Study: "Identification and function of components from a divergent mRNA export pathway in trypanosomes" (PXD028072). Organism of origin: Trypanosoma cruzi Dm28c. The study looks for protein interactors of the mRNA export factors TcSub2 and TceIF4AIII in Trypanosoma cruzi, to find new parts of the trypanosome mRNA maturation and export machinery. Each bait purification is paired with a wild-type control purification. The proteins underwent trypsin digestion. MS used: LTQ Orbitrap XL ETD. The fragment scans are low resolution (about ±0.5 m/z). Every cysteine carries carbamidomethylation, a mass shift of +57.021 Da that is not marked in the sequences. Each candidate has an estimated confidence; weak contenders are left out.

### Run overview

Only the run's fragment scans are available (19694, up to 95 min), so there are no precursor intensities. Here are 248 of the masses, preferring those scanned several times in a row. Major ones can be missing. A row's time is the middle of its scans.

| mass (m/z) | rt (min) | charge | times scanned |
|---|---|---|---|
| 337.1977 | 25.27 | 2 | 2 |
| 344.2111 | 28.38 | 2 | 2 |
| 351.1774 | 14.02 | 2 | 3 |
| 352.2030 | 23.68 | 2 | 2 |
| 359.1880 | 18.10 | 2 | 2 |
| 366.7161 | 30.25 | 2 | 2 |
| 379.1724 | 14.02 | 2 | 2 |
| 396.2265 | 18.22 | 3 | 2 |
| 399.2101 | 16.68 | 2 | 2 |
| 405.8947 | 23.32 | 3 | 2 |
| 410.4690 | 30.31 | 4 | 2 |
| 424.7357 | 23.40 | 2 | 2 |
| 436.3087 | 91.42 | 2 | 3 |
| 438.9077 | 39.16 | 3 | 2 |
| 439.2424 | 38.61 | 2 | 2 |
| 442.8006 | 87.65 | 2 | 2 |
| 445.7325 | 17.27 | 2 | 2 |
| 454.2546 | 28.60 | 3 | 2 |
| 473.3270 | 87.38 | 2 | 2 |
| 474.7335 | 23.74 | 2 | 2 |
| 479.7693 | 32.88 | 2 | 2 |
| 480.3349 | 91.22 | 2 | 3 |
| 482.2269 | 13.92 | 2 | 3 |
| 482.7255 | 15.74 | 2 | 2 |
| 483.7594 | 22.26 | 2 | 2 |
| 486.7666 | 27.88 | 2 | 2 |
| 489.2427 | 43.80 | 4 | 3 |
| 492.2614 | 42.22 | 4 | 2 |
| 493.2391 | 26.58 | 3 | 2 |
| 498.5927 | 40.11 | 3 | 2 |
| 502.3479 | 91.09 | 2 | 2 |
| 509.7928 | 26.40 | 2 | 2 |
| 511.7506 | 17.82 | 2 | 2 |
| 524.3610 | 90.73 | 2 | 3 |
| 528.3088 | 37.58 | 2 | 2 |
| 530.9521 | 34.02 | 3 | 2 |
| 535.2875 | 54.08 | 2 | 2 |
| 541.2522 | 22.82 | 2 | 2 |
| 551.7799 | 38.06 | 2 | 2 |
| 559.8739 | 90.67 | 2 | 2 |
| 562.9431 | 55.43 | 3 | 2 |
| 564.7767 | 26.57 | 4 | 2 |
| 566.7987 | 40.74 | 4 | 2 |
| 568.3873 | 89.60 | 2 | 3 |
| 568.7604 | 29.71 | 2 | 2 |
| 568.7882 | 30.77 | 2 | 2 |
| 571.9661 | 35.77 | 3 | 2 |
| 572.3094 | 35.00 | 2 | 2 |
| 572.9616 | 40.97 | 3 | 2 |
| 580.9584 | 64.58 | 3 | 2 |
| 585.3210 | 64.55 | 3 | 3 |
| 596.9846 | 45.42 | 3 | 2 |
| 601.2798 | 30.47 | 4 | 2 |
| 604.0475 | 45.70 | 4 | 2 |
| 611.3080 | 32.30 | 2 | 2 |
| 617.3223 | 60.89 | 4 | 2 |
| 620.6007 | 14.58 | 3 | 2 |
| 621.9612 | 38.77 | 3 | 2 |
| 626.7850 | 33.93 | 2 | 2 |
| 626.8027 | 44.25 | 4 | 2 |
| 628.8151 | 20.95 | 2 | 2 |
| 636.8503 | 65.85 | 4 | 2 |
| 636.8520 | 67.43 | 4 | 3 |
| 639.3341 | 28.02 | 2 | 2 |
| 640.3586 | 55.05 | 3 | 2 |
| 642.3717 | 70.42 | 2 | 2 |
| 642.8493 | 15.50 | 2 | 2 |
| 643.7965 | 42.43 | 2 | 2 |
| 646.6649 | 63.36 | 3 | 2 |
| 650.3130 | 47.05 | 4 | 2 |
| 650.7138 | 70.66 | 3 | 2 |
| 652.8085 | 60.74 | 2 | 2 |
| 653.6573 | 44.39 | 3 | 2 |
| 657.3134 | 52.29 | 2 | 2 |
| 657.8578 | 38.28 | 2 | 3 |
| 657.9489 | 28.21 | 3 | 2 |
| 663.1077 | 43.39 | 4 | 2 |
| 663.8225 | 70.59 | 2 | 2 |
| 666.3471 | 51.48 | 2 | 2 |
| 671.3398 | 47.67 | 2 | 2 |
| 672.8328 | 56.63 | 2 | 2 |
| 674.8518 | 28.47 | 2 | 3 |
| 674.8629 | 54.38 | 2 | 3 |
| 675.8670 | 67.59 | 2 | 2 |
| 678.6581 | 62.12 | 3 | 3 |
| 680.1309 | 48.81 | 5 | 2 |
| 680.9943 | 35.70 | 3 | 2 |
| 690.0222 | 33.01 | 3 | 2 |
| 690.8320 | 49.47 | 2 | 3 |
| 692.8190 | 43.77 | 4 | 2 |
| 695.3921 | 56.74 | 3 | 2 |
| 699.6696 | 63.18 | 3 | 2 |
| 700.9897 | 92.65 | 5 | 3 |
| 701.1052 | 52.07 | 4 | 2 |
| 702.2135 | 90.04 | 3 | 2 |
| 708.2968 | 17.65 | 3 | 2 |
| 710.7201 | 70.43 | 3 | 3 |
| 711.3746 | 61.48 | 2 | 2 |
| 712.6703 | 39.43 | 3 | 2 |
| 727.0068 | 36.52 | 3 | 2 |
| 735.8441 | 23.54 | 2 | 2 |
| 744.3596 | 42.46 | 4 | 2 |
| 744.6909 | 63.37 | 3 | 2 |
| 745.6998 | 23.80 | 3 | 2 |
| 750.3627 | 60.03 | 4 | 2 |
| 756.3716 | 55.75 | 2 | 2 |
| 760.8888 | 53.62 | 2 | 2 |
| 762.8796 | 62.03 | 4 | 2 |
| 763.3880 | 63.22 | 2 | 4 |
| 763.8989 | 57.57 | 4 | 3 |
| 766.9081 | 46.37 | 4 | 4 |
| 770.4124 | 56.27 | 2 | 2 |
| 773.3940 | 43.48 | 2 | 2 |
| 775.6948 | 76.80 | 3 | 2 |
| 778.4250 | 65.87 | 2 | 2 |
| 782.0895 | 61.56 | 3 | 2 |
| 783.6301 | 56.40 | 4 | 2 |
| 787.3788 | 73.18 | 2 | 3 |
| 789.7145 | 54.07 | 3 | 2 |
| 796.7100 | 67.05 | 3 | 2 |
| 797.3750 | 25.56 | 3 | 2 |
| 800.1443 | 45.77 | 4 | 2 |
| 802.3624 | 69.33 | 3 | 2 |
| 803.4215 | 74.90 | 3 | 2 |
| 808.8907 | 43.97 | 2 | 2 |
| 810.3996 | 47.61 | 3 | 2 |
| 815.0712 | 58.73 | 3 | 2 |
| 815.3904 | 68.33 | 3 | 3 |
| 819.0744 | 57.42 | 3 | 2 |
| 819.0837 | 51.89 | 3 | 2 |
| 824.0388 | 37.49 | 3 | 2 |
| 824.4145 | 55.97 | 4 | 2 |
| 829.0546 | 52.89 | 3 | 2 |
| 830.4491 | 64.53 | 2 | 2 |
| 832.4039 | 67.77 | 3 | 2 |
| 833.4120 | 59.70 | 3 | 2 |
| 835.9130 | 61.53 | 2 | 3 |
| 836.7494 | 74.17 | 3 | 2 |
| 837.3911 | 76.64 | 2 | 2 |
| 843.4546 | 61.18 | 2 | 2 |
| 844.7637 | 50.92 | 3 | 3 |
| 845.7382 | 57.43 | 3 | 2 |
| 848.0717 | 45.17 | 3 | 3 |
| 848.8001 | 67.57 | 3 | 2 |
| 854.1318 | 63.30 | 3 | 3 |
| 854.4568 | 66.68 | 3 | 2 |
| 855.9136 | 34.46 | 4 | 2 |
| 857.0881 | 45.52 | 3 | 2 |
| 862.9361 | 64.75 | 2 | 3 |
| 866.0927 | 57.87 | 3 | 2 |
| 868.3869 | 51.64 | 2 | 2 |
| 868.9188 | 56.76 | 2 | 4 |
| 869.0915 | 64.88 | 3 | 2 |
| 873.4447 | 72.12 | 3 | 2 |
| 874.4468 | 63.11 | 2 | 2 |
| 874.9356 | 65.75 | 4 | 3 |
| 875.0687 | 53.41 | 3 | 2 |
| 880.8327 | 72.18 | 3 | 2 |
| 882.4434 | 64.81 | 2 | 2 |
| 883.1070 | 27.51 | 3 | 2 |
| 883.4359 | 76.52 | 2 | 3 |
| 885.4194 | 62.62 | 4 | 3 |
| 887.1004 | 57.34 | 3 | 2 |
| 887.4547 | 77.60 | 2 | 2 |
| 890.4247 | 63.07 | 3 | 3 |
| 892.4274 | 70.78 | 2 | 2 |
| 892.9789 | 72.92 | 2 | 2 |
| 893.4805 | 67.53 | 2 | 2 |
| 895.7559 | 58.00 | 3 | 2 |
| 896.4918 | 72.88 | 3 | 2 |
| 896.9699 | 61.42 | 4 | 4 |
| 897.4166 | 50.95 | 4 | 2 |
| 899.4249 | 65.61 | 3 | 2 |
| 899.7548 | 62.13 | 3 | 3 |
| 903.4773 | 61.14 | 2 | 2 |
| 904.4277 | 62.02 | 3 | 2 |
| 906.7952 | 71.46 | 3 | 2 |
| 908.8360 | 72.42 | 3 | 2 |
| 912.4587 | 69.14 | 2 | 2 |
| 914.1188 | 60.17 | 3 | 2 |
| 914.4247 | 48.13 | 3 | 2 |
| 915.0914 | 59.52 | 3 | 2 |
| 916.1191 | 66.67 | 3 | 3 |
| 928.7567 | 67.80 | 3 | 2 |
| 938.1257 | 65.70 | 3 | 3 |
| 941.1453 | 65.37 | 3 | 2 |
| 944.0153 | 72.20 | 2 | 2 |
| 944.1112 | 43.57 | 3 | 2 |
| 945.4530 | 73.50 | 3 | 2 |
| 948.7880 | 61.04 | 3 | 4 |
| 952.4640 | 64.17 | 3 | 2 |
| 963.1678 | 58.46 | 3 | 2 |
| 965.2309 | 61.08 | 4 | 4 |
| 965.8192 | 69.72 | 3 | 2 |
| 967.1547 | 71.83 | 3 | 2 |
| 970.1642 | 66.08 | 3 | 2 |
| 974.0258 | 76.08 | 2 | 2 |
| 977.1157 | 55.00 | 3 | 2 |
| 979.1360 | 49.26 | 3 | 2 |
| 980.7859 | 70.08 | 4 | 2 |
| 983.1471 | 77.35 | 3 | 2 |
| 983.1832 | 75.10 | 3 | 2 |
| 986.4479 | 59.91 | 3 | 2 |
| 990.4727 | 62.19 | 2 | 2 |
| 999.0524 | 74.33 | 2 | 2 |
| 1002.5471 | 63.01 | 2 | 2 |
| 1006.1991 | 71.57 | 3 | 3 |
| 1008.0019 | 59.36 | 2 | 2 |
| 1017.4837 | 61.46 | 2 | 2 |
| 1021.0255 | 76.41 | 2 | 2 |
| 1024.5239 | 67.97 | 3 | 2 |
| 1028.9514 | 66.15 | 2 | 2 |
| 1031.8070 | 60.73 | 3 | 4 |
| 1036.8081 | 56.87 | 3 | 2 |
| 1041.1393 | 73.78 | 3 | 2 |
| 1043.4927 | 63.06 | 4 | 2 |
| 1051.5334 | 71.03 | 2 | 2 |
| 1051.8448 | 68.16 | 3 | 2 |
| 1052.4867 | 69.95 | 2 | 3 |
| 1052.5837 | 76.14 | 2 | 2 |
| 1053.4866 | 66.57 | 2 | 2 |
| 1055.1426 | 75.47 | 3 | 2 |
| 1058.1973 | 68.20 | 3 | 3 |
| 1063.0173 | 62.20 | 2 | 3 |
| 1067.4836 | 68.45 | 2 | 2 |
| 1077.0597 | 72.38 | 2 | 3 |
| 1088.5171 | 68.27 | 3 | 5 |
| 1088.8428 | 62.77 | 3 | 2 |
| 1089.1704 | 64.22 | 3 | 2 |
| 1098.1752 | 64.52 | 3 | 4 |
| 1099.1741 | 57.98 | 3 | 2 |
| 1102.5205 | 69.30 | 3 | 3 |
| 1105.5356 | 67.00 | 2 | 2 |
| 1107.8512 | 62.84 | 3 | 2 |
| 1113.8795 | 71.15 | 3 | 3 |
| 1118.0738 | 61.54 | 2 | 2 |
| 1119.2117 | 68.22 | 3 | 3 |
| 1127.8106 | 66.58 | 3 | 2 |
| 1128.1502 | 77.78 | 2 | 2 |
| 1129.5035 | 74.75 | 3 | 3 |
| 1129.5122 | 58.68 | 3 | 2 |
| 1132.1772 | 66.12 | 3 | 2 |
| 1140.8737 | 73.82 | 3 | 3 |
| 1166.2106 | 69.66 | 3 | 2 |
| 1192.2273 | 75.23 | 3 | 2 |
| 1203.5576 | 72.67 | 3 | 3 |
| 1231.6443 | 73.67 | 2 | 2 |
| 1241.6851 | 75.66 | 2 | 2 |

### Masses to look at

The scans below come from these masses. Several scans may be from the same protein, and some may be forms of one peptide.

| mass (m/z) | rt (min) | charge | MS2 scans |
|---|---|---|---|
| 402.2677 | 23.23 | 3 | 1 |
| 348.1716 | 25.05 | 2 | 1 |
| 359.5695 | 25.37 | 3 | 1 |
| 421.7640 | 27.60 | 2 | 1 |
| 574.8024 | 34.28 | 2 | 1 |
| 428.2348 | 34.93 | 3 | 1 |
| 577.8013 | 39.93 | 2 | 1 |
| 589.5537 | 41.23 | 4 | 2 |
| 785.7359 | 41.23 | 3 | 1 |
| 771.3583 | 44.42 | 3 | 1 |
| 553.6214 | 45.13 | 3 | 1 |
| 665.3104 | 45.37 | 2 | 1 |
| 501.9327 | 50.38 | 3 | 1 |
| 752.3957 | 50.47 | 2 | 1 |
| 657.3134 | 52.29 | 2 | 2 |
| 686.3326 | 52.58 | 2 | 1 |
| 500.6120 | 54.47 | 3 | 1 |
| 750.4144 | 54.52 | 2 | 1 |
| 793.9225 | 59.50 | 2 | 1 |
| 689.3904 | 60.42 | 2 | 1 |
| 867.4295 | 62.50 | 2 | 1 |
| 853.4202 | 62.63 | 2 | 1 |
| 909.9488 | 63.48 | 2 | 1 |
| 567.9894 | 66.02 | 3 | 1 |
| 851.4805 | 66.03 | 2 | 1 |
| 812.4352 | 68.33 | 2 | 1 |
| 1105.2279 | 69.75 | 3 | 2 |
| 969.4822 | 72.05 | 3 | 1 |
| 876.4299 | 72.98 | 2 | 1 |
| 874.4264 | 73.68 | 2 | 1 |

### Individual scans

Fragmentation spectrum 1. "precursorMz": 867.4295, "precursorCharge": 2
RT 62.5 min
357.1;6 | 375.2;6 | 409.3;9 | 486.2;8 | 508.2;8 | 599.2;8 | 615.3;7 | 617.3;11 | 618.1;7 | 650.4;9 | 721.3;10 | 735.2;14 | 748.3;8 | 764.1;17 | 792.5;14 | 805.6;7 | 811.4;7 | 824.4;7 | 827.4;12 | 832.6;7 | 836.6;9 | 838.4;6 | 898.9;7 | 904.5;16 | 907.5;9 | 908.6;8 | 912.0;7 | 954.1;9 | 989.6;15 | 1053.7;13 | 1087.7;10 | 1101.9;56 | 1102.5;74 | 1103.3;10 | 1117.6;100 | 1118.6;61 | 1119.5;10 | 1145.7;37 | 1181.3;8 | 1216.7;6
Hits: {"ENMELPLDAAAAVAYR": "very high"}
Matched peaks: y3 = 409.3, y4 = 508.2, y6 = 650.4, y8 = 792.5, y9 = 907.5, y11 = 1117.6, b3 = 375.2, b5 = 617.3, b7 = 827.4, b3-H2O = 357.1, b4-H2O = 486.2, b5-H2O = 599.2, y11 M+1 = 1118.6

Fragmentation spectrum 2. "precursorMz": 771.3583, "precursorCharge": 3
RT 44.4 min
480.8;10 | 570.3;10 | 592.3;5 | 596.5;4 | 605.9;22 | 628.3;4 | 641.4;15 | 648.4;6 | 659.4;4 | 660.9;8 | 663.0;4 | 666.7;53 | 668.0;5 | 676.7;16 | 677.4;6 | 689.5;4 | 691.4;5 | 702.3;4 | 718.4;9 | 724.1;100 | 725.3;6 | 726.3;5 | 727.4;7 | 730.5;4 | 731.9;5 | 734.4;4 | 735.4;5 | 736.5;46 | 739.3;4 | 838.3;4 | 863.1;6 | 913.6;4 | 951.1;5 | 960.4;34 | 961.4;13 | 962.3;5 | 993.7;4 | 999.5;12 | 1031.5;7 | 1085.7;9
Hits: {"AAPSCTAGAHSGNVAPEPDDLFK": "high"}
Matched peaks: y6 = 734.4, y8 = 960.4, y8²⁺ = 480.8, y9 = 1031.5, y18²⁺ = 913.6, y21²⁺ = 1085.7, y21³⁺ = 724.1, b7 = 659.4, b14²⁺ = 641.4, b15²⁺ = 676.7, b18²⁺ = 838.3, y8 M+1 = 961.4

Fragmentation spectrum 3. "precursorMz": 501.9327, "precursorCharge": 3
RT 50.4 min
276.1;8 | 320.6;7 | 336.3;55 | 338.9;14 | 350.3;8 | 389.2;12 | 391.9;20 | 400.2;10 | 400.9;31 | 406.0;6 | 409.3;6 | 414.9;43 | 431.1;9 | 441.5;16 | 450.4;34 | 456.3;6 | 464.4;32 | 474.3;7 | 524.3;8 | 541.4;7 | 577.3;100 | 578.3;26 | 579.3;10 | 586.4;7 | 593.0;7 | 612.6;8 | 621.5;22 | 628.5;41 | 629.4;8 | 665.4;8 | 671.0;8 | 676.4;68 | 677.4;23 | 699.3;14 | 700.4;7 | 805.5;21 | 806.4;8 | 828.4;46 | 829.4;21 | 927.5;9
Hits: {"YVHWLEVSTIEK": "very high"}
Matched peaks: y2 = 276.1, y3 = 389.2, y5 = 577.3, y6 = 676.4, y6²⁺ = 338.9, y7 = 805.5, y10²⁺ = 621.5, y11²⁺ = 671.0, b3 = 400.2, b4 = 586.4, b5 = 699.3, b5²⁺ = 350.3, b6 = 828.4, b6²⁺ = 414.9, b7 = 927.5, b7²⁺ = 464.4, y10-H2O²⁺ = 612.6, y5 M+1 = 578.3, y6 M+1 = 677.4, b5 M+1 = 700.4, y7 M+1 = 806.4, b6 M+1 = 829.4

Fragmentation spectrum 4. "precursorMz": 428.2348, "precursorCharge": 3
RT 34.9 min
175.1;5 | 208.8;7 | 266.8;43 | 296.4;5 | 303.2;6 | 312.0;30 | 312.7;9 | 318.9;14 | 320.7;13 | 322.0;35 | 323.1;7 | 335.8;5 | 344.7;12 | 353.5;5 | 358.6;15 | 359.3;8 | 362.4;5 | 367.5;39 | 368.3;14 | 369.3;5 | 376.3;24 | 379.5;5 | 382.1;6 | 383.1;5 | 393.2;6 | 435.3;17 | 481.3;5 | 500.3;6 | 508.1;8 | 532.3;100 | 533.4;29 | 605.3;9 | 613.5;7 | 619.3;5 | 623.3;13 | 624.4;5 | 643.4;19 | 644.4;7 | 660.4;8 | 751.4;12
Hits: {"KHELDQPIFR": "very high"}
Matched peaks: y1 = 175.1, y2 = 322.0, y3 = 435.3, y4 = 532.3, y4²⁺ = 266.8, y5 = 660.4, b5 = 623.3, b5²⁺ = 312.0, b6 = 751.4, b6²⁺ = 376.3, b8²⁺ = 481.3, y5-NH3 = 643.4, y8-H2O²⁺ = 500.3, b5-H2O = 605.3, b5-H2O²⁺ = 303.2, y4 M+1 = 533.4, b5 M+1 = 624.4, y5-NH3 M+1 = 644.4

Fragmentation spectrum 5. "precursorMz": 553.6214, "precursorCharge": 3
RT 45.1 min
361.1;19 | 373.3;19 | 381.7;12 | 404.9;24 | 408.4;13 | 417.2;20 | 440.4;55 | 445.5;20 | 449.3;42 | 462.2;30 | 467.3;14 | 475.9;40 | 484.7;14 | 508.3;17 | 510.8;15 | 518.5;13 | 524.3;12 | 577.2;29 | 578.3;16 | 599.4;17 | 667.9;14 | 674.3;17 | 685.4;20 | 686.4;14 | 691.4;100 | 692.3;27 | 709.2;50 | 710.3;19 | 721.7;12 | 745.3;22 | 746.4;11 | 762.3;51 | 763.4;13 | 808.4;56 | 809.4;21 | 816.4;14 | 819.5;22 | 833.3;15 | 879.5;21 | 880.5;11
Hits: {"ELNKLEVAANDTWR": "very high"}
Matched peaks: y2 = 361.1, y3 = 462.2, y4 = 577.2, y5 = 691.4, y6 = 762.3, y6²⁺ = 381.7, y7 = 833.3, y7²⁺ = 417.2, y12²⁺ = 709.2, b8²⁺ = 449.3, b9²⁺ = 484.7, b11²⁺ = 599.4, y5-NH3 = 674.3, y6-NH3 = 745.3, y7-NH3 = 816.4, b7-H2O = 808.4, b7-H2O²⁺ = 404.9, b8-H2O = 879.5, b8-H2O²⁺ = 440.4, b9-H2O²⁺ = 475.9, y5 M+1 = 692.3, y6-NH3 M+1 = 746.4, y6 M+1 = 763.4, b7-H2O M+1 = 809.4, b8-H2O M+1 = 880.5

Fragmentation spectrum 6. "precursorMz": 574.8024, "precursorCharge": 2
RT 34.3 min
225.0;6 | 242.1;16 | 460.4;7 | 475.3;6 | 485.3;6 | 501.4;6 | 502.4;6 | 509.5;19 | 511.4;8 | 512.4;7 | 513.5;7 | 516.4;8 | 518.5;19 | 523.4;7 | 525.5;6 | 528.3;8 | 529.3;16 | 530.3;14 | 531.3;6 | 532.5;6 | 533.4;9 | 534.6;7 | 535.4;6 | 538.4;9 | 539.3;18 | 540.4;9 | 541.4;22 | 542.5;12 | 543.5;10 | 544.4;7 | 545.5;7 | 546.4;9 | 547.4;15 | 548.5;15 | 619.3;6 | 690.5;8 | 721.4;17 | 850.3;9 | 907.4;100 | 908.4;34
Hits: {"LQGECTTLVK": "very high"}
Matched peaks: y4 = 460.4, y6 = 721.4, y7 = 850.3, y8 = 907.4, y9²⁺ = 518.5, b2 = 242.1, y9-H2O²⁺ = 509.5, b2-NH3 = 225.0, y8 M+1 = 908.4

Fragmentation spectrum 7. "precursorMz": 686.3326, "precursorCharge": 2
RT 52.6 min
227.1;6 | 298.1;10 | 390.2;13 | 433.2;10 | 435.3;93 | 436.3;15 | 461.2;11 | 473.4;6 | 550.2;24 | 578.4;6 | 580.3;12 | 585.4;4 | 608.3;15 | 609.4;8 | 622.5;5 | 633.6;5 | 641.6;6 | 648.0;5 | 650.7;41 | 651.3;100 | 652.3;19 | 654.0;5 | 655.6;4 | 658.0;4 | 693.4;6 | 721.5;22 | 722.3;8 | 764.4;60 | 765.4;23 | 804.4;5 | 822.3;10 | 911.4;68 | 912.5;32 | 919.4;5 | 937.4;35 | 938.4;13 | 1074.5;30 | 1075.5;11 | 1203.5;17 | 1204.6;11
Hits: {"APEYFITDPYR": "very high"}
Matched peaks: y3 = 435.3, y4 = 550.2, y5 = 651.3, y6 = 764.4, y7 = 911.4, y8 = 1074.5, y9 = 1203.5, y10²⁺ = 650.7, b3 = 298.1, b4 = 461.2, b5 = 608.3, b6 = 721.5, b7 = 822.3, b8 = 937.4, b7-H2O = 804.4, b8-H2O = 919.4, a4 = 433.2, a5 = 580.3, a6 = 693.4, y3 M+1 = 436.3, b5 M+1 = 609.4, y5 M+1 = 652.3, b6 M+1 = 722.3, y6 M+1 = 765.4, y7 M+1 = 912.5, b8 M+1 = 938.4, y8 M+1 = 1075.5, y9 M+1 = 1204.6

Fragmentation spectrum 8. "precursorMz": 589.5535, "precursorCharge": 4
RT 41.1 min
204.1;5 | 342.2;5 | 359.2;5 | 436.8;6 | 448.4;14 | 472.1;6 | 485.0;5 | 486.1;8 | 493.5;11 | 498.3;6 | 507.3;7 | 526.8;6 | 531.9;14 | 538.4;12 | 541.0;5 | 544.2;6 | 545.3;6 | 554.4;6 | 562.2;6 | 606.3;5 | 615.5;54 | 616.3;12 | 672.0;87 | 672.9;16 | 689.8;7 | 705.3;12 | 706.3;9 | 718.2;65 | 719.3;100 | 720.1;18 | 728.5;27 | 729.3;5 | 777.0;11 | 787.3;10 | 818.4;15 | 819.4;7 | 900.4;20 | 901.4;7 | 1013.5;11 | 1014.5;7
Hits: {"SIGREDELLIGPHDKGYGVDGK": "high"}
Matched peaks: y2 = 204.1, y10²⁺ = 538.4, y12²⁺ = 615.5, y13²⁺ = 672.0, y13³⁺ = 448.4, y14²⁺ = 728.5, y14³⁺ = 486.1, y20³⁺ = 719.3, b7 = 787.3, b8 = 900.4, b9 = 1013.5, b9²⁺ = 507.3, b20³⁺ = 718.2, y12-H2O²⁺ = 606.3, b8 M+1 = 901.4, b9 M+1 = 1014.5

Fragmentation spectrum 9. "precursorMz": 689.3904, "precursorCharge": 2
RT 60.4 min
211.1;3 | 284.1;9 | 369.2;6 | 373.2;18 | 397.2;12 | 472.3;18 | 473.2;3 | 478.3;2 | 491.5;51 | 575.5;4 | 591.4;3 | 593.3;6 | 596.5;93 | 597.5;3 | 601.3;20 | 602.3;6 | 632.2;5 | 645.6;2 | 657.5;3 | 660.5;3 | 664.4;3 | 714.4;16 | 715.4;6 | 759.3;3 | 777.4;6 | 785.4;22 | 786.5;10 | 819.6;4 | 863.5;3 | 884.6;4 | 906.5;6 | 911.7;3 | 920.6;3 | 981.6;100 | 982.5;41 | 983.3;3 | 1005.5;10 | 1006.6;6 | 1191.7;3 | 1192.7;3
Hits: {"DAPLPVALEVPTR": "very high"}
Matched peaks: y3 = 373.2, y4 = 472.3, y5 = 601.3, y6 = 714.4, y7 = 785.4, y8 = 884.6, y9 = 981.6, y9²⁺ = 491.5, y11 = 1191.7, y11²⁺ = 596.5, b3 = 284.1, b4 = 397.2, b6 = 593.3, b7 = 664.4, b8 = 777.4, b9 = 906.5, b10 = 1005.5, a4 = 369.2, y4 M+1 = 473.2, y5 M+1 = 602.3, y6 M+1 = 715.4, y7 M+1 = 786.5, y9 M+1 = 982.5, b10 M+1 = 1006.6, y11 M+1 = 1192.7

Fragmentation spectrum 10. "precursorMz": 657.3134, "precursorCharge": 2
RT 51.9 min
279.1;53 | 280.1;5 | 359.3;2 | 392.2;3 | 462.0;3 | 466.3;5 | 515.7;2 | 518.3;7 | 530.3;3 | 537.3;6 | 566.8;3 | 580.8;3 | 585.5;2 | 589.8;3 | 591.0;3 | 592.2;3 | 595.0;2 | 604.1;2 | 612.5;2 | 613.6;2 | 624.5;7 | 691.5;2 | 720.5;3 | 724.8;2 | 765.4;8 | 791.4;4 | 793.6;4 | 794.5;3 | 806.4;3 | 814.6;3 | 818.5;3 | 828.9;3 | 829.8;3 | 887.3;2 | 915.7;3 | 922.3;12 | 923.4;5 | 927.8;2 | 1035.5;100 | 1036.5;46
Hits: {"RAAEYEAMIPY": "high"}
Matched peaks: y2 = 279.1, y3 = 392.2, b7 = 791.4, b8 = 922.3, b9 = 1035.5, b8 M+1 = 923.4, b9 M+1 = 1036.5

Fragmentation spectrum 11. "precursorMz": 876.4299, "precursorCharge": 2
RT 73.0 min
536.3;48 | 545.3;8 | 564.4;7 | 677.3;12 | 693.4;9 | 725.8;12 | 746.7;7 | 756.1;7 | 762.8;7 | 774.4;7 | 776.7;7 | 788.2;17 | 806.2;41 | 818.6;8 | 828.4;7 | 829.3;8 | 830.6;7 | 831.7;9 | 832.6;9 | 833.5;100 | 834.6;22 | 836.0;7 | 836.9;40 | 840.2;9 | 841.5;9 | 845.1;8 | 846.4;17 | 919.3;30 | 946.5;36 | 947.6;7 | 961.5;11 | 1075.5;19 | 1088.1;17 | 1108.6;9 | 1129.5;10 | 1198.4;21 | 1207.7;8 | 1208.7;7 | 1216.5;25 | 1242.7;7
Hits: {"[Acetyl]-ATDEM[Oxidation]AELPTVTLFR": "high"}
Matched peaks: y4 = 536.3, y7 = 833.5, y8 = 946.5, y9 = 1075.5, b6 = 677.3, b7 = 806.2, b8 = 919.3, b11 = 1216.5, y10-NH3 = 1129.5, b7-H2O = 788.2, b11-H2O = 1198.4, y7 M+1 = 834.6, y8 M+1 = 947.6

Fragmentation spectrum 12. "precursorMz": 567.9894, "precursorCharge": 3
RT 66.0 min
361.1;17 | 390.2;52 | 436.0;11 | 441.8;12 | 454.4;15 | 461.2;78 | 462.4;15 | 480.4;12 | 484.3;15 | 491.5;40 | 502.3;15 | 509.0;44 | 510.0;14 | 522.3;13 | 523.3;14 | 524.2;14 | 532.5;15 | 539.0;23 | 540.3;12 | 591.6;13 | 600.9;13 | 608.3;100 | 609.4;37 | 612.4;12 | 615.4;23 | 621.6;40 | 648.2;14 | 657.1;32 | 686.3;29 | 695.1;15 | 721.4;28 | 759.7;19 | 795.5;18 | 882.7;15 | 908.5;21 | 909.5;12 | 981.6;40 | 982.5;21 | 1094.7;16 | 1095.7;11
Hits: {"ALESTLAPVVIFATNR": "very high"}
Matched peaks: y3 = 390.2, y4 = 461.2, y5 = 608.3, y6 = 721.4, y9²⁺ = 509.0, y11²⁺ = 600.9, y13²⁺ = 695.1, y14²⁺ = 759.7, b5 = 502.3, b6 = 615.4, b7 = 686.3, b9 = 882.7, b9²⁺ = 441.8, b10 = 981.6, b10²⁺ = 491.5, b11 = 1094.7, b12²⁺ = 621.6, b13²⁺ = 657.1, b5-H2O = 484.3, b11-H2O²⁺ = 539.0, b12-H2O²⁺ = 612.4, y4 M+1 = 462.4, y5 M+1 = 609.4, b10 M+1 = 982.5, b11 M+1 = 1095.7

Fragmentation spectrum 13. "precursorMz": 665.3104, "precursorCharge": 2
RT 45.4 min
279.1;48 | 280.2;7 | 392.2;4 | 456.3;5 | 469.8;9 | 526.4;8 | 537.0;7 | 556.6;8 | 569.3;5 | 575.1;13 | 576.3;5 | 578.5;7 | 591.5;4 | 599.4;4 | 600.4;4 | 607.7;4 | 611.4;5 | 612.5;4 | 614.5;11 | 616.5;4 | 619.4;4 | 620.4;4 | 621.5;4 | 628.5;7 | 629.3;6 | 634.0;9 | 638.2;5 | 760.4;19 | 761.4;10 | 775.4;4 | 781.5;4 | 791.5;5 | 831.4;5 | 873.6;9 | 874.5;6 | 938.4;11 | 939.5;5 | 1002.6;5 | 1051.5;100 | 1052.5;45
Against scan 10, this peptide measures about 15.99 Da heavier. The peaks in common include that scan's b7, y2 and y3. Shifted by that mass: that scan's b8 to 938.4, b9 to 1051.5.
Hits: {"RAAEYEAM[Oxidation]IPY": "moderate"}
Matched peaks: y2 = 279.1, y3 = 392.2, b5 = 591.5, b7 = 791.5, b8 = 938.4, b8²⁺ = 469.8, b9 = 1051.5, b10²⁺ = 575.1, b8 M+1 = 939.5, b9 M+1 = 1052.5

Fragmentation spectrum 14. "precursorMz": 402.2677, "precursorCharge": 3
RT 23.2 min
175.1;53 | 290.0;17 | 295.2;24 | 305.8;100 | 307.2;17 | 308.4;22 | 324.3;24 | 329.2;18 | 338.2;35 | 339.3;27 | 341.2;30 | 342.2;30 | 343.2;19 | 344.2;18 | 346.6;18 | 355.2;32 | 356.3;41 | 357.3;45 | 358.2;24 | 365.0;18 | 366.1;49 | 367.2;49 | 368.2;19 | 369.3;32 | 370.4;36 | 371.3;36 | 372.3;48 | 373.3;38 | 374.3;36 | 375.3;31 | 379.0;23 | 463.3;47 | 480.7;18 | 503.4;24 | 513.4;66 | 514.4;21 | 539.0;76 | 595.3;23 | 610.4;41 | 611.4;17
Hits: {"KAGKPLPPLKR": "very high"}
Matched peaks: y1 = 175.1, y4 = 513.4, y5 = 610.4, y5²⁺ = 305.8, y9²⁺ = 503.4, y10²⁺ = 539.0, b6 = 595.3, y4 M+1 = 514.4, y5 M+1 = 611.4

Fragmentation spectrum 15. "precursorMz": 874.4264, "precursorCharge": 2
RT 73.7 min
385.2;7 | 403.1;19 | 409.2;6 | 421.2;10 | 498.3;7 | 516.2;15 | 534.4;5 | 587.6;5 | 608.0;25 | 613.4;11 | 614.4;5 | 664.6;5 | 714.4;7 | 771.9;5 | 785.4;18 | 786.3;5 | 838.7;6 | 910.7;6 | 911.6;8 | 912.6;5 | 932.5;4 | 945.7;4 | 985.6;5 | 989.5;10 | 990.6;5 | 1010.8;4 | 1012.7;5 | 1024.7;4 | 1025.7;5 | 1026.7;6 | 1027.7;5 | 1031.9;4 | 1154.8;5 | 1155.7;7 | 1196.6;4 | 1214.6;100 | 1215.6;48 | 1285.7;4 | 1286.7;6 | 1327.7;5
Hits: {"[Acetyl]-YNTLPQGFATGFFSR": "high"}
Matched peaks: y3 = 409.2, y6 = 714.4, y7 = 785.4, y8 = 932.5, y9 = 989.5, y11 = 1214.6, y11²⁺ = 608.0, y12 = 1327.7, y12²⁺ = 664.6, y14²⁺ = 771.9, b3 = 421.2, b4 = 534.4, y11-H2O = 1196.6, b3-H2O = 403.1, b4-H2O = 516.2, y5 or b5-H2O = 613.4, y7 M+1 = 786.3, y9 M+1 = 990.6, y11 M+1 = 1215.6

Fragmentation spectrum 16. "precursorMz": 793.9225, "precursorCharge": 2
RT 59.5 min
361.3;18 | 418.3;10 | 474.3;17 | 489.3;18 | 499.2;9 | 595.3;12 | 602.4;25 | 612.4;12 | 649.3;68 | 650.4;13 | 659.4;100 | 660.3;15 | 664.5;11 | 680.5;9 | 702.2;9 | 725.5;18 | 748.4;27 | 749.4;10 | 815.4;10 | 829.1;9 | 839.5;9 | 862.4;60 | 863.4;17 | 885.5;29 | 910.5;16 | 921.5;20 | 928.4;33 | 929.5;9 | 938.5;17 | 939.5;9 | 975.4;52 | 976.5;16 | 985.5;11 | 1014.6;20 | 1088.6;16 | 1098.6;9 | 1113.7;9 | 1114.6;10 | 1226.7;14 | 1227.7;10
Hits: {"VSDASLELLGQIGER": "very high"}
Matched peaks: y3 = 361.3, y4 = 474.3, y5 = 602.4, y6 = 659.4, y8 = 885.5, y9 = 1014.6, b7 = 702.2, b8 = 815.4, b9 = 928.4, b10 = 985.5, b11 = 1113.7, b12 = 1226.7, b9-H2O = 910.5, y6 M+1 = 660.3, b9 M+1 = 929.5, b12 M+1 = 1227.7

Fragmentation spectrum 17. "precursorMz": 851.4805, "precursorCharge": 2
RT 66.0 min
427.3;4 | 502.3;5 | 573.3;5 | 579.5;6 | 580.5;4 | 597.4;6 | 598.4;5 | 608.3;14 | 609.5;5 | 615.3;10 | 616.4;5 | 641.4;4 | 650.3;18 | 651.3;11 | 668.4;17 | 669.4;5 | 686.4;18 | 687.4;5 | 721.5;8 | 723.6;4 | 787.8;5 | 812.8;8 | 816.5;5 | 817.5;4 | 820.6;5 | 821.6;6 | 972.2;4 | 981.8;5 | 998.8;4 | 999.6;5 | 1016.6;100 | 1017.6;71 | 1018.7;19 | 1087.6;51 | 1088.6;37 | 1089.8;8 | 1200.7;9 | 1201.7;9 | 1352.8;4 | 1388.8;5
The same neutral mass as scan 12, in a different charge state and at about the same time. The peaks in common include that scan's b5, b6, b7, y5 and y6.
Hits: {"ALESTLAPVVIFATNR": "very high"}
Matched peaks: y5 = 608.3, y6 = 721.5, y7 = 820.6, y9 = 1016.6, y10 = 1087.6, y11 = 1200.7, y13 = 1388.8, b5 = 502.3, b6 = 615.3, b7 = 686.4, y9-NH3 = 999.6, b6-H2O = 597.4, b7-H2O = 668.4, y5 M+1 = 609.5, b6 M+1 = 616.4, b7 M+1 = 687.4, y9 M+1 = 1017.6, y10 M+1 = 1088.6, y11 M+1 = 1201.7

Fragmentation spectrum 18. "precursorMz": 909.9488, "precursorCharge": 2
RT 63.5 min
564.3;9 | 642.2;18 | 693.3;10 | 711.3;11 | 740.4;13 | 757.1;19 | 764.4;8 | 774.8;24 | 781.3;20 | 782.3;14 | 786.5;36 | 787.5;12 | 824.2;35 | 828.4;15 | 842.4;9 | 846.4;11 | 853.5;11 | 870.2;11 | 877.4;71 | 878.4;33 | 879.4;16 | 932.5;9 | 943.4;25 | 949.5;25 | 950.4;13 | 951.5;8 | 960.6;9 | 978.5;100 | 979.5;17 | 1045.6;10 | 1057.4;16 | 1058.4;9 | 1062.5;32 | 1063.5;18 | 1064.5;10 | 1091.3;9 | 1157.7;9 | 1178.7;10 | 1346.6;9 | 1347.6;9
Hits: {"DNLDEAVLANSIMNTAK": "high"}
Matched peaks: y5 = 564.3, y7 = 764.4, y8 = 878.4, y9 = 949.5, y10 = 1062.5, b7 = 757.1, b8 = 870.2, y10-NH3 = 1045.6, y15-H2O²⁺ = 786.5, b7-NH3 = 740.4, b8-NH3 = 853.5, y8 M+1 = 879.4, y9 M+1 = 950.4, y10 M+1 = 1063.5

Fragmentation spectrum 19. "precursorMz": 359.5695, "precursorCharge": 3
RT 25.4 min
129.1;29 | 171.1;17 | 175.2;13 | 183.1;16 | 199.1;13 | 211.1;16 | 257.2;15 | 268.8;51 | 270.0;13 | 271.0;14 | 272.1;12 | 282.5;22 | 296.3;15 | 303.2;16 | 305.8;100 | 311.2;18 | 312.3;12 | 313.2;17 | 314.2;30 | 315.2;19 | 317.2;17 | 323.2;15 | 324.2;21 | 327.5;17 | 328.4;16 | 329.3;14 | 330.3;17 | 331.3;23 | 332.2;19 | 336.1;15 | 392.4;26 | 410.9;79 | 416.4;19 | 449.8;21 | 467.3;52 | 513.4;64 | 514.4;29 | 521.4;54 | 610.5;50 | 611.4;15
Relative to scan 14, the neutral mass is about 128.09 Da lighter. Recurring here: scan 14's y1, y4, y5 and y5²⁺. Moved by the same mass: that scan's b6 to 467.3 (b5 here).
Hits: {"AGKPLPPLKR": "very high"}
Matched peaks: y1 = 175.2, y2 = 303.2, y3 = 416.4, y4 = 513.4, y5 = 610.5, y5²⁺ = 305.8, y7²⁺ = 410.9, b2 = 129.1, b5 = 467.3, b7²⁺ = 331.3, b3 or y4²⁺ = 257.2, b4-H2O or y9³⁺ = 336.1, y4 M+1 = 514.4, y5 M+1 = 611.4

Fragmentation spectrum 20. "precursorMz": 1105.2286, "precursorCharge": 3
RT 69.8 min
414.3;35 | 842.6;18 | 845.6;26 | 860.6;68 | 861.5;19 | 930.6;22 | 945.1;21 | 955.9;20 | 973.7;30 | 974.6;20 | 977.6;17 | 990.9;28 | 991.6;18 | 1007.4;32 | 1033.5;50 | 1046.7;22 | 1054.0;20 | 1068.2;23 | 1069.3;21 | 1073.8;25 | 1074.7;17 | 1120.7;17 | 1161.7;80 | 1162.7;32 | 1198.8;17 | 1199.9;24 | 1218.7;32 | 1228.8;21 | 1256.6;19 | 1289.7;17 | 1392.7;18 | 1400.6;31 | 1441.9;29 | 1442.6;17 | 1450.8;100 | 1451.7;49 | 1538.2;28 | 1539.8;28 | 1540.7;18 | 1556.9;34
Hits: {"VYYLDPTDNLLKDPVYATASTLDETTPLGK": "high"}
Matched peaks: y4 = 414.3, y8 = 860.6, y9 = 973.7, y11 = 1161.7, b16²⁺ = 955.9, b17²⁺ = 990.9, b20²⁺ = 1120.7, b25²⁺ = 1400.6, b26²⁺ = 1450.8, y8-H2O = 842.6, b11-H2O = 1289.7, b19-H2O²⁺ = 1068.2, b22-H2O²⁺ = 1218.7, b26-H2O²⁺ = 1441.9, y8 M+1 = 861.5, y9 M+1 = 974.6, y11 M+1 = 1162.7

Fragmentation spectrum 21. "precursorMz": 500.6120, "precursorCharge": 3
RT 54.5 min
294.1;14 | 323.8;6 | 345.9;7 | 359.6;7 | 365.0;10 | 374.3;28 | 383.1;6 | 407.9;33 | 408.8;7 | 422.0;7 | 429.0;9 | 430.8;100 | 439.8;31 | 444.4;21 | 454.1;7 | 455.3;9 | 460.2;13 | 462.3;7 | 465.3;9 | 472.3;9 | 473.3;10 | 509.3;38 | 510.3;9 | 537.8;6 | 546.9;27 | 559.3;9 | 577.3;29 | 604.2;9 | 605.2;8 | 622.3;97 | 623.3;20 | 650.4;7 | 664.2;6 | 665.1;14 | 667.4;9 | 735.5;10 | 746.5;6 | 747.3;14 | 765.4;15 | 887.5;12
Hits: {"HGVPSVSTILTNFK": "very high"}
Matched peaks: y4 = 509.3, y5 = 622.3, y6 = 735.5, y8²⁺ = 462.3, b6 = 577.3, b7 = 664.2, b8 = 765.4, b8²⁺ = 383.1, b9²⁺ = 439.8, b5-H2O = 460.2, b6-H2O = 559.3, b7-H2O²⁺ = 323.8, b8-H2O = 747.3, b8-H2O²⁺ = 374.3, b9-H2O²⁺ = 430.8, b11-H2O²⁺ = 537.8, b3 or y2 = 294.1, y11²⁺ or b12²⁺ = 604.2, y4 M+1 = 510.3, y5 M+1 = 623.3

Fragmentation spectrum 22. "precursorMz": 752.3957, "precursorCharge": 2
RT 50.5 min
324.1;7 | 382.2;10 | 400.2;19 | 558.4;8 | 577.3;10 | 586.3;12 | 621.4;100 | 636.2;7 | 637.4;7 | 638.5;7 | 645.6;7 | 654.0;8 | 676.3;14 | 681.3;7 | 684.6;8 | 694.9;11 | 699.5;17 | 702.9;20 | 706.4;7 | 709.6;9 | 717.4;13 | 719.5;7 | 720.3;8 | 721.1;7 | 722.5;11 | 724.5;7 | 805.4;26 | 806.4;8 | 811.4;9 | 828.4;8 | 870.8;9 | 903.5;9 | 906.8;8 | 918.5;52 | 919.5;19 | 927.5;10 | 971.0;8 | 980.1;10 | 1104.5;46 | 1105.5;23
Same neutral mass as scan 3, at another charge and at about the same time. Shared peaks include scan 3's b4, b5, b6, b7, y5, y6, y7 and y10²⁺.
Hits: {"YVHWLEVSTIEK": "very high"}
Matched peaks: y5 = 577.3, y6 = 676.3, y7 = 805.4, y8 = 918.5, y9 = 1104.5, y10²⁺ = 621.4, b3 = 400.2, b4 = 586.3, b5 = 699.5, b6 = 828.4, b7 = 927.5, b3-H2O = 382.2, b5-H2O = 681.3, b9²⁺ or a4 = 558.4, y7 M+1 = 806.4, y8 M+1 = 919.5, y9 M+1 = 1105.5

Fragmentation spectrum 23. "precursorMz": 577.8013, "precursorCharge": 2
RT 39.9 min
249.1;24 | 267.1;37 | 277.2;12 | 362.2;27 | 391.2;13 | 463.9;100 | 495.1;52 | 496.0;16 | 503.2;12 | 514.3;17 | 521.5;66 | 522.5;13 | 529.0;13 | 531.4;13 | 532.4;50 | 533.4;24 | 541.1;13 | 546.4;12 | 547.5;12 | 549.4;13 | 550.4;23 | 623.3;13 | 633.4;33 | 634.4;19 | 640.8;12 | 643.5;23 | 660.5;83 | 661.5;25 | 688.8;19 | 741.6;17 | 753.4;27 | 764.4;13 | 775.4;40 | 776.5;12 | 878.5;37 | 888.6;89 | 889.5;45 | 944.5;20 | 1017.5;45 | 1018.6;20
Relative to scan 4, this peptide measures about 128.09 Da lighter. Recurring here: that scan's y4 and y5. Shifted by that mass: that scan's b6 to 623.3 (b5 here).
Hits: {"HELDQPIFR": "very high"}
Matched peaks: y4 = 532.4, y5 = 660.5, y6 = 775.4, y7 = 888.6, y8 = 1017.5, b2 = 267.1, b5 = 623.3, y4-H2O = 514.3, b2-H2O = 249.1, b3-H2O = 362.2, y5 M+1 = 661.5, y6 M+1 = 776.5, y7 M+1 = 889.5, y8 M+1 = 1018.6

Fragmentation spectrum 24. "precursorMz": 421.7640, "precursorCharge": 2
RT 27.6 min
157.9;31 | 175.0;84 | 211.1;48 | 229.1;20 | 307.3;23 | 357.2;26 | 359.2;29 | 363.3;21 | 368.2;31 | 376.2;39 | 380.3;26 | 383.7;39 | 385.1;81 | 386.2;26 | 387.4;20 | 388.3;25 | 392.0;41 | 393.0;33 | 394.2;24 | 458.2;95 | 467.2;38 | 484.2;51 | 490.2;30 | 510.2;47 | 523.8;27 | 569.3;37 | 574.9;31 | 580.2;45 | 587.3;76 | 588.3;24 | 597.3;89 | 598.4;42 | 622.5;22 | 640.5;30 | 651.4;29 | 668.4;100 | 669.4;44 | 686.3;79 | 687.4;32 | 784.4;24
Hits: {"RVEVLAR": "very high"}
Matched peaks: y1 = 175.0, y3 = 359.2, y4 = 458.2, y5 = 587.3, y6 = 686.3, b3 = 385.1, b4 = 484.2, b5 = 597.3, b6 = 668.4, y2-NH3 = 229.1, b6-NH3 = 651.4, a3 = 357.2, b3 M+1 = 386.2, y5 M+1 = 588.3, b5 M+1 = 598.4, b6 M+1 = 669.4, y6 M+1 = 687.4

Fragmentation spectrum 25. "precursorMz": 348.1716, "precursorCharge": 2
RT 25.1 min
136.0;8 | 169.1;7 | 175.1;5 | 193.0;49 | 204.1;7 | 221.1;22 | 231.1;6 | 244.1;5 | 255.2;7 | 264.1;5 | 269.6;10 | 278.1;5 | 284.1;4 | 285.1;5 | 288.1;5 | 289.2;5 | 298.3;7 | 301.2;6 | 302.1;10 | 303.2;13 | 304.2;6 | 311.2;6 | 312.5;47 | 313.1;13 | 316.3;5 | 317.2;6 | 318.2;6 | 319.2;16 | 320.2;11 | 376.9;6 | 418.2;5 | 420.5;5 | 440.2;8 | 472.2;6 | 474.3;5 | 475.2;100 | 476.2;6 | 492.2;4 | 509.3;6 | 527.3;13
Hits: {"GYGVDGK": "low"}
Matched peaks: y2 = 204.1, y3 = 319.2, y4 = 418.2, y5 = 475.2, b2 = 221.1, b3 = 278.1, b5 = 492.2, y3-H2O = 301.2, y3-NH3 = 302.1, b5-H2O = 474.3, a2 = 193.0, imm(Y) = 136.0, y5 M+1 = 476.2

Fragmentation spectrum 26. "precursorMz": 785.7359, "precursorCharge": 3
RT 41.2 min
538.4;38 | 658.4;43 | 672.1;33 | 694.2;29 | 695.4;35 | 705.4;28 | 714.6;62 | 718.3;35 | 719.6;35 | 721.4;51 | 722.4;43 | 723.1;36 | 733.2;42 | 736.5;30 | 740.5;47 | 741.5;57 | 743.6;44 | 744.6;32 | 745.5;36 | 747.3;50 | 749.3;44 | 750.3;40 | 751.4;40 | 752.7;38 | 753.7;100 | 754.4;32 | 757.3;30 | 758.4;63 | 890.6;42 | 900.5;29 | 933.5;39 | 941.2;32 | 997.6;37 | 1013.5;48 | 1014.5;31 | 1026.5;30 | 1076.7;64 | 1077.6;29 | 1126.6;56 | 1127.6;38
The same neutral mass as scan 8, in a different charge state and at about the same time. The peaks in common include that scan's b8, b9 and y13²⁺.
Hits: {"SIGREDELLIGPHDKGYGVDGK": "high"}
Matched peaks: y7 = 695.4, y13²⁺ = 672.1, b6 = 658.4, b8 = 900.5, b9 = 1013.5, b10 = 1126.6, b17²⁺ = 941.2, b20²⁺ = 1076.7, y19-H2O³⁺ = 694.2, b9 M+1 = 1014.5, b10 M+1 = 1127.6

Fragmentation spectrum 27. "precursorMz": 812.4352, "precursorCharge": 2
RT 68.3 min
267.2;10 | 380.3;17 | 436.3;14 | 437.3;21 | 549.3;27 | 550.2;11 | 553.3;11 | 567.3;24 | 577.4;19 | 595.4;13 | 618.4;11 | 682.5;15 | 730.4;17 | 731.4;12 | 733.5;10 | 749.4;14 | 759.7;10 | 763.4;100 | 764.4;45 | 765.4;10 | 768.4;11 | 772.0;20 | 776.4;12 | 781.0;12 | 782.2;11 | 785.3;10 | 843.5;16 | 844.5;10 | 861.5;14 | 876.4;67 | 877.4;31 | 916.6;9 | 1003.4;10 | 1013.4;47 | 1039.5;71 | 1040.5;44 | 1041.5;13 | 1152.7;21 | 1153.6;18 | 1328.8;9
Hits: {"EIAGTLYLPLSFDGK": "high"}
Matched peaks: y5 = 553.3, y7 = 763.4, y8 = 876.4, y9 = 1039.5, y10 = 1152.7, b8 = 861.5, y11-H2O²⁺ = 618.4, y13-H2O²⁺ = 682.5, b6-H2O = 567.3, b7-H2O = 730.4, b8-H2O = 843.5, y7 M+1 = 764.4, b8-H2O M+1 = 844.5, y8 M+1 = 877.4, y9 M+1 = 1040.5, y10 M+1 = 1153.6

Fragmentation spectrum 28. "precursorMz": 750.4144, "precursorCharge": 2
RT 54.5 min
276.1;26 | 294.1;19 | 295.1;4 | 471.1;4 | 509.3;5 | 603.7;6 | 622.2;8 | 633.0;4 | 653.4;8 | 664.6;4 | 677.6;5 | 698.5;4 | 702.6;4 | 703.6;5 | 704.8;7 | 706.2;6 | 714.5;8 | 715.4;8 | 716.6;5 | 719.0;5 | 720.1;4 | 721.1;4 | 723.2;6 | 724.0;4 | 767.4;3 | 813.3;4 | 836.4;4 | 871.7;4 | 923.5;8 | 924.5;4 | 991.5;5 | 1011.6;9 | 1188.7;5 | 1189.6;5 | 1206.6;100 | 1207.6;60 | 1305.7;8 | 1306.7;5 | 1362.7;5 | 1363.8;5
Hits: {"HGVPSVSTILTNFK": "very high"}
Matched peaks: y4 = 509.3, y5 = 622.2, y7 = 836.4, y8 = 923.5, y11 = 1206.6, y12 = 1305.7, y12²⁺ = 653.4, y13 = 1362.7, b10 = 991.5, b3-H2O or y2-H2O = 276.1, b3 or y2 = 294.1, y8 M+1 = 924.5, y11 M+1 = 1207.6, y12 M+1 = 1306.7, y13 M+1 = 1363.8

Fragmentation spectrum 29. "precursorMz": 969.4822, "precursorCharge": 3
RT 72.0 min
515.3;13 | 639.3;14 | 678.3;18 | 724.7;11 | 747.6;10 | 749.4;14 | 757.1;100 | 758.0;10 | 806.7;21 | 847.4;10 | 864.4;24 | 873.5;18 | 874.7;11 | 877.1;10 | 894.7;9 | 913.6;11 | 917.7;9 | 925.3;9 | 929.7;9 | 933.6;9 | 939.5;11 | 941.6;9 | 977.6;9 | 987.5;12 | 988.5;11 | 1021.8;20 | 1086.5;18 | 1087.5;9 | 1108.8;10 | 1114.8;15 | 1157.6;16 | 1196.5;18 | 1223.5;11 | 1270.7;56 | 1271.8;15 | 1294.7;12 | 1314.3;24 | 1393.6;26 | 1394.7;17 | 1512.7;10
Hits: {"FPCGQGIAGVVASTGIGENILDAYQDPR at M+1": "high"}
Matched peaks: y4 = 515.3, y5 = 678.3, y6 = 749.4, y7 = 864.4, y8 = 977.6, b10 = 987.5, b11 = 1086.5, b12 = 1157.6, b21²⁺ = 1021.8, b23²⁺ = 1114.8, y7-NH3 = 847.4, b11 M+1 = 1087.5

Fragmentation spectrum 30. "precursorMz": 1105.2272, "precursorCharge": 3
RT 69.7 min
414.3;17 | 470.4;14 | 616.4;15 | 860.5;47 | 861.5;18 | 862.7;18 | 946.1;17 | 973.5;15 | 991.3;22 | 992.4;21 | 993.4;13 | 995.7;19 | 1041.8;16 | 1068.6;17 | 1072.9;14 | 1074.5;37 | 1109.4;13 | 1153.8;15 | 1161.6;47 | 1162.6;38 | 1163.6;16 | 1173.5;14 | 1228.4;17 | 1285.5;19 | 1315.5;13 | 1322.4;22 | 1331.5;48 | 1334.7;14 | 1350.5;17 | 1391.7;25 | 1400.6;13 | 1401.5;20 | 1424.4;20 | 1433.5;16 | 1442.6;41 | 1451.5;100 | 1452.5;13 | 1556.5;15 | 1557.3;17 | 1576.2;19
Same precursor as scan 20 and at about the same time. The peaks in common include scan 20's b17²⁺, b25²⁺, y4, y8, y9 and y11.
Hits: {"VYYLDPTDNLLKDPVYATASTLDETTPLGK": "high"}
Matched peaks: y4 = 414.3, y6 = 616.4, y8 = 860.5, y9 = 973.5, y10 = 1074.5, y11 = 1161.6, b17²⁺ = 991.3, b18²⁺ = 1041.8, b23²⁺ = 1285.5, b25²⁺ = 1400.6, b25-NH3²⁺ or b25-H2O²⁺ = 1391.7, y8 M+1 = 861.5, y11 M+1 = 1162.6

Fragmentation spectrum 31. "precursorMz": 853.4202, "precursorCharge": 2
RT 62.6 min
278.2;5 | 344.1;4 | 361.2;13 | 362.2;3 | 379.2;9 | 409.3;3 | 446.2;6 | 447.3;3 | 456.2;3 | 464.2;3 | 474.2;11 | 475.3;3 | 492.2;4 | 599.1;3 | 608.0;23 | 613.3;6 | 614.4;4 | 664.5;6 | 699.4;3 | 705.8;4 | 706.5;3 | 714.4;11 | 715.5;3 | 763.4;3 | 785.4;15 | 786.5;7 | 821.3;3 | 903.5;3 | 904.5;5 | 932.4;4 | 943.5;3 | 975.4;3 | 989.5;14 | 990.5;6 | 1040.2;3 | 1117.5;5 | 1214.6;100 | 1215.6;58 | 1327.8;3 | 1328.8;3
Relative to scan 15, the neutral mass is about 42.01 Da lighter. The peaks in common include scan 15's y6, y7, y8, y9, y11, y11²⁺, y12 and y12²⁺. Moved by the same mass: scan 15's b3 to 379.2, b4 to 492.2.
Hits: {"YNTLPQGFATGFFSR": "very high"}
Matched peaks: y3 = 409.3, y5 = 613.3, y6 = 714.4, y7 = 785.4, y8 = 932.4, y9 = 989.5, y10 = 1117.5, y11 = 1214.6, y11²⁺ = 608.0, y12 = 1327.8, y12²⁺ = 664.5, b2 = 278.2, b3 = 379.2, b4 = 492.2, y13-H2O²⁺ = 705.8, b3-H2O = 361.2, b4-H2O = 474.2, b6-H2O = 699.4, b8-H2O = 903.5, b8-NH3 = 904.5, b9-NH3 = 975.4, a4 = 464.2, y6 M+1 = 715.5, y7 M+1 = 786.5, y9 M+1 = 990.5, y11 M+1 = 1215.6, y12 M+1 = 1328.8

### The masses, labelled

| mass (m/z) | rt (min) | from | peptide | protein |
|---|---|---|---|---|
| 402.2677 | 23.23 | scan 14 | KAGKPLPPLKR | Ribosomal protein L21E (A0A2H4G2S8) |
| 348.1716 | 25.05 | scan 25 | GYGVDGK (uncertain) | p27 protein (V5AL49), if the peptide is right |
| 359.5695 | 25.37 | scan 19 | AGKPLPPLKR | Ribosomal protein L21E (A0A2H4G2S8) |
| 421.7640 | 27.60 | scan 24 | RVEVLAR | Ribosomal protein L21E (A0A2H4G2S8) |
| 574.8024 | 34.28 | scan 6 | LQGECTTLVK | Present in the outer mitochondrial membrane proteome 19 (A0A2V2VAW8) |
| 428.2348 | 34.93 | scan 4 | KHELDQPIFR | p27 protein (V5AL49) |
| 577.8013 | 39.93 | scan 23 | HELDQPIFR | p27 protein (V5AL49) |
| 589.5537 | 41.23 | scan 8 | SIGREDELLIGPHDKGYGVDGK | p27 protein (V5AL49) |
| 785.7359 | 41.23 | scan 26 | SIGREDELLIGPHDKGYGVDGK | p27 protein (V5AL49) |
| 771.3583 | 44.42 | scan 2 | AAPSCTAGAHSGNVAPEPDDLFK | Present in the outer mitochondrial membrane proteome 19 (A0A2V2VAW8) |
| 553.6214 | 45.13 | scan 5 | ELNKLEVAANDTWR | p27 protein (V5AL49) |
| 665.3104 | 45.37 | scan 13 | RAAEYEAM[Oxidation]IPY (uncertain) | Ribosomal protein L21E (A0A2H4G2S8), if the peptide is right |
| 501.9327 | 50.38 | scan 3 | YVHWLEVSTIEK | p27 protein (V5AL49) |
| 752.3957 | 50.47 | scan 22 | YVHWLEVSTIEK | p27 protein (V5AL49) |
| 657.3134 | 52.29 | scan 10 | RAAEYEAMIPY | Ribosomal protein L21E (A0A2H4G2S8) |
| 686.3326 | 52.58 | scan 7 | APEYFITDPYR | p27 protein (V5AL49) |
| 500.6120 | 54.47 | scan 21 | HGVPSVSTILTNFK | Ribosomal protein L21E (A0A2H4G2S8) |
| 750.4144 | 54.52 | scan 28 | HGVPSVSTILTNFK | Ribosomal protein L21E (A0A2H4G2S8) |
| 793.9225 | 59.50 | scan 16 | VSDASLELLGQIGER | RuvB-like helicase (V5BQJ1) |
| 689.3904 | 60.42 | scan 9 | DAPLPVALEVPTR | Present in the outer mitochondrial membrane proteome 19 (A0A2V2VAW8) |
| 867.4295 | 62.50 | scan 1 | ENMELPLDAAAAVAYR | Phosphodiesterase (A0A6B7FNM3) |
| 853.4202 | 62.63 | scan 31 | YNTLPQGFATGFFSR | p27 protein (V5AL49) |
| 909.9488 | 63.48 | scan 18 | DNLDEAVLANSIMNTAK | Phosphodiesterase (A0A6B7FNM3) |
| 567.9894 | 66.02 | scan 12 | ALESTLAPVVIFATNR | RuvB-like helicase (V5BQJ1) |
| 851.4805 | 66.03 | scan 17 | ALESTLAPVVIFATNR | RuvB-like helicase (V5BQJ1) |
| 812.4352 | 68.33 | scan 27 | EIAGTLYLPLSFDGK | Phosphodiesterase (A0A6B7FNM3) |
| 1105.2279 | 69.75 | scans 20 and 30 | VYYLDPTDNLLKDPVYATASTLDETTPLGK | Phosphodiesterase (A0A6B7FNM3) |
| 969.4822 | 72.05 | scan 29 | FPCGQGIAGVVASTGIGENILDAYQDPR at M+1 | Phosphodiesterase (A0A6B7FNM3) |
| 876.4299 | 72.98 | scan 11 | [Acetyl]-ATDEM[Oxidation]AELPTVTLFR | Present in the outer mitochondrial membrane proteome 19 (A0A2V2VAW8) |
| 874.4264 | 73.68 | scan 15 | [Acetyl]-YNTLPQGFATGFFSR | p27 protein (V5AL49) |

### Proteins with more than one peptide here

- Scans 1, 18, 20, 27, 29 and 30: 5 peptides of Phosphodiesterase (A0A6B7FNM3). These scans cover residues 119-148, 157-171, 231-247, 455-482 and 619-634 of its 918 residues.
- Scans 2, 6, 9 and 11: 4 peptides of Present in the outer mitochondrial membrane proteome 19 (C4B63_43g159, A0A2V2VAW8). These scans cover residues 2-16, 48-60, 241-250 and 271-293 of its 350 residues.
- Scans 3, 4, 5, 7, 8, 15, 22, 23, 26 and 31: 7 peptides of p27 protein (TCDM_11018, V5AL49). These scans cover residues 76-90, 96-107, 167-176, 181-205 and 210-231 of its 256 residues. Scan 25 may belong here too.
- Scans 10, 14, 19, 21, 24 and 28: 5 peptides of Ribosomal protein L21E (C3747_29g182, A0A2H4G2S8). These scans cover residues 22-35, 120-130 and 142-159 of its 159 residues. Scan 13 may belong here too.
- Scans 12, 16 and 17: 2 peptides of RuvB-like helicase (TCDM_02843, V5BQJ1). These scans cover residues 321-336 and 388-402 of its 459 residues.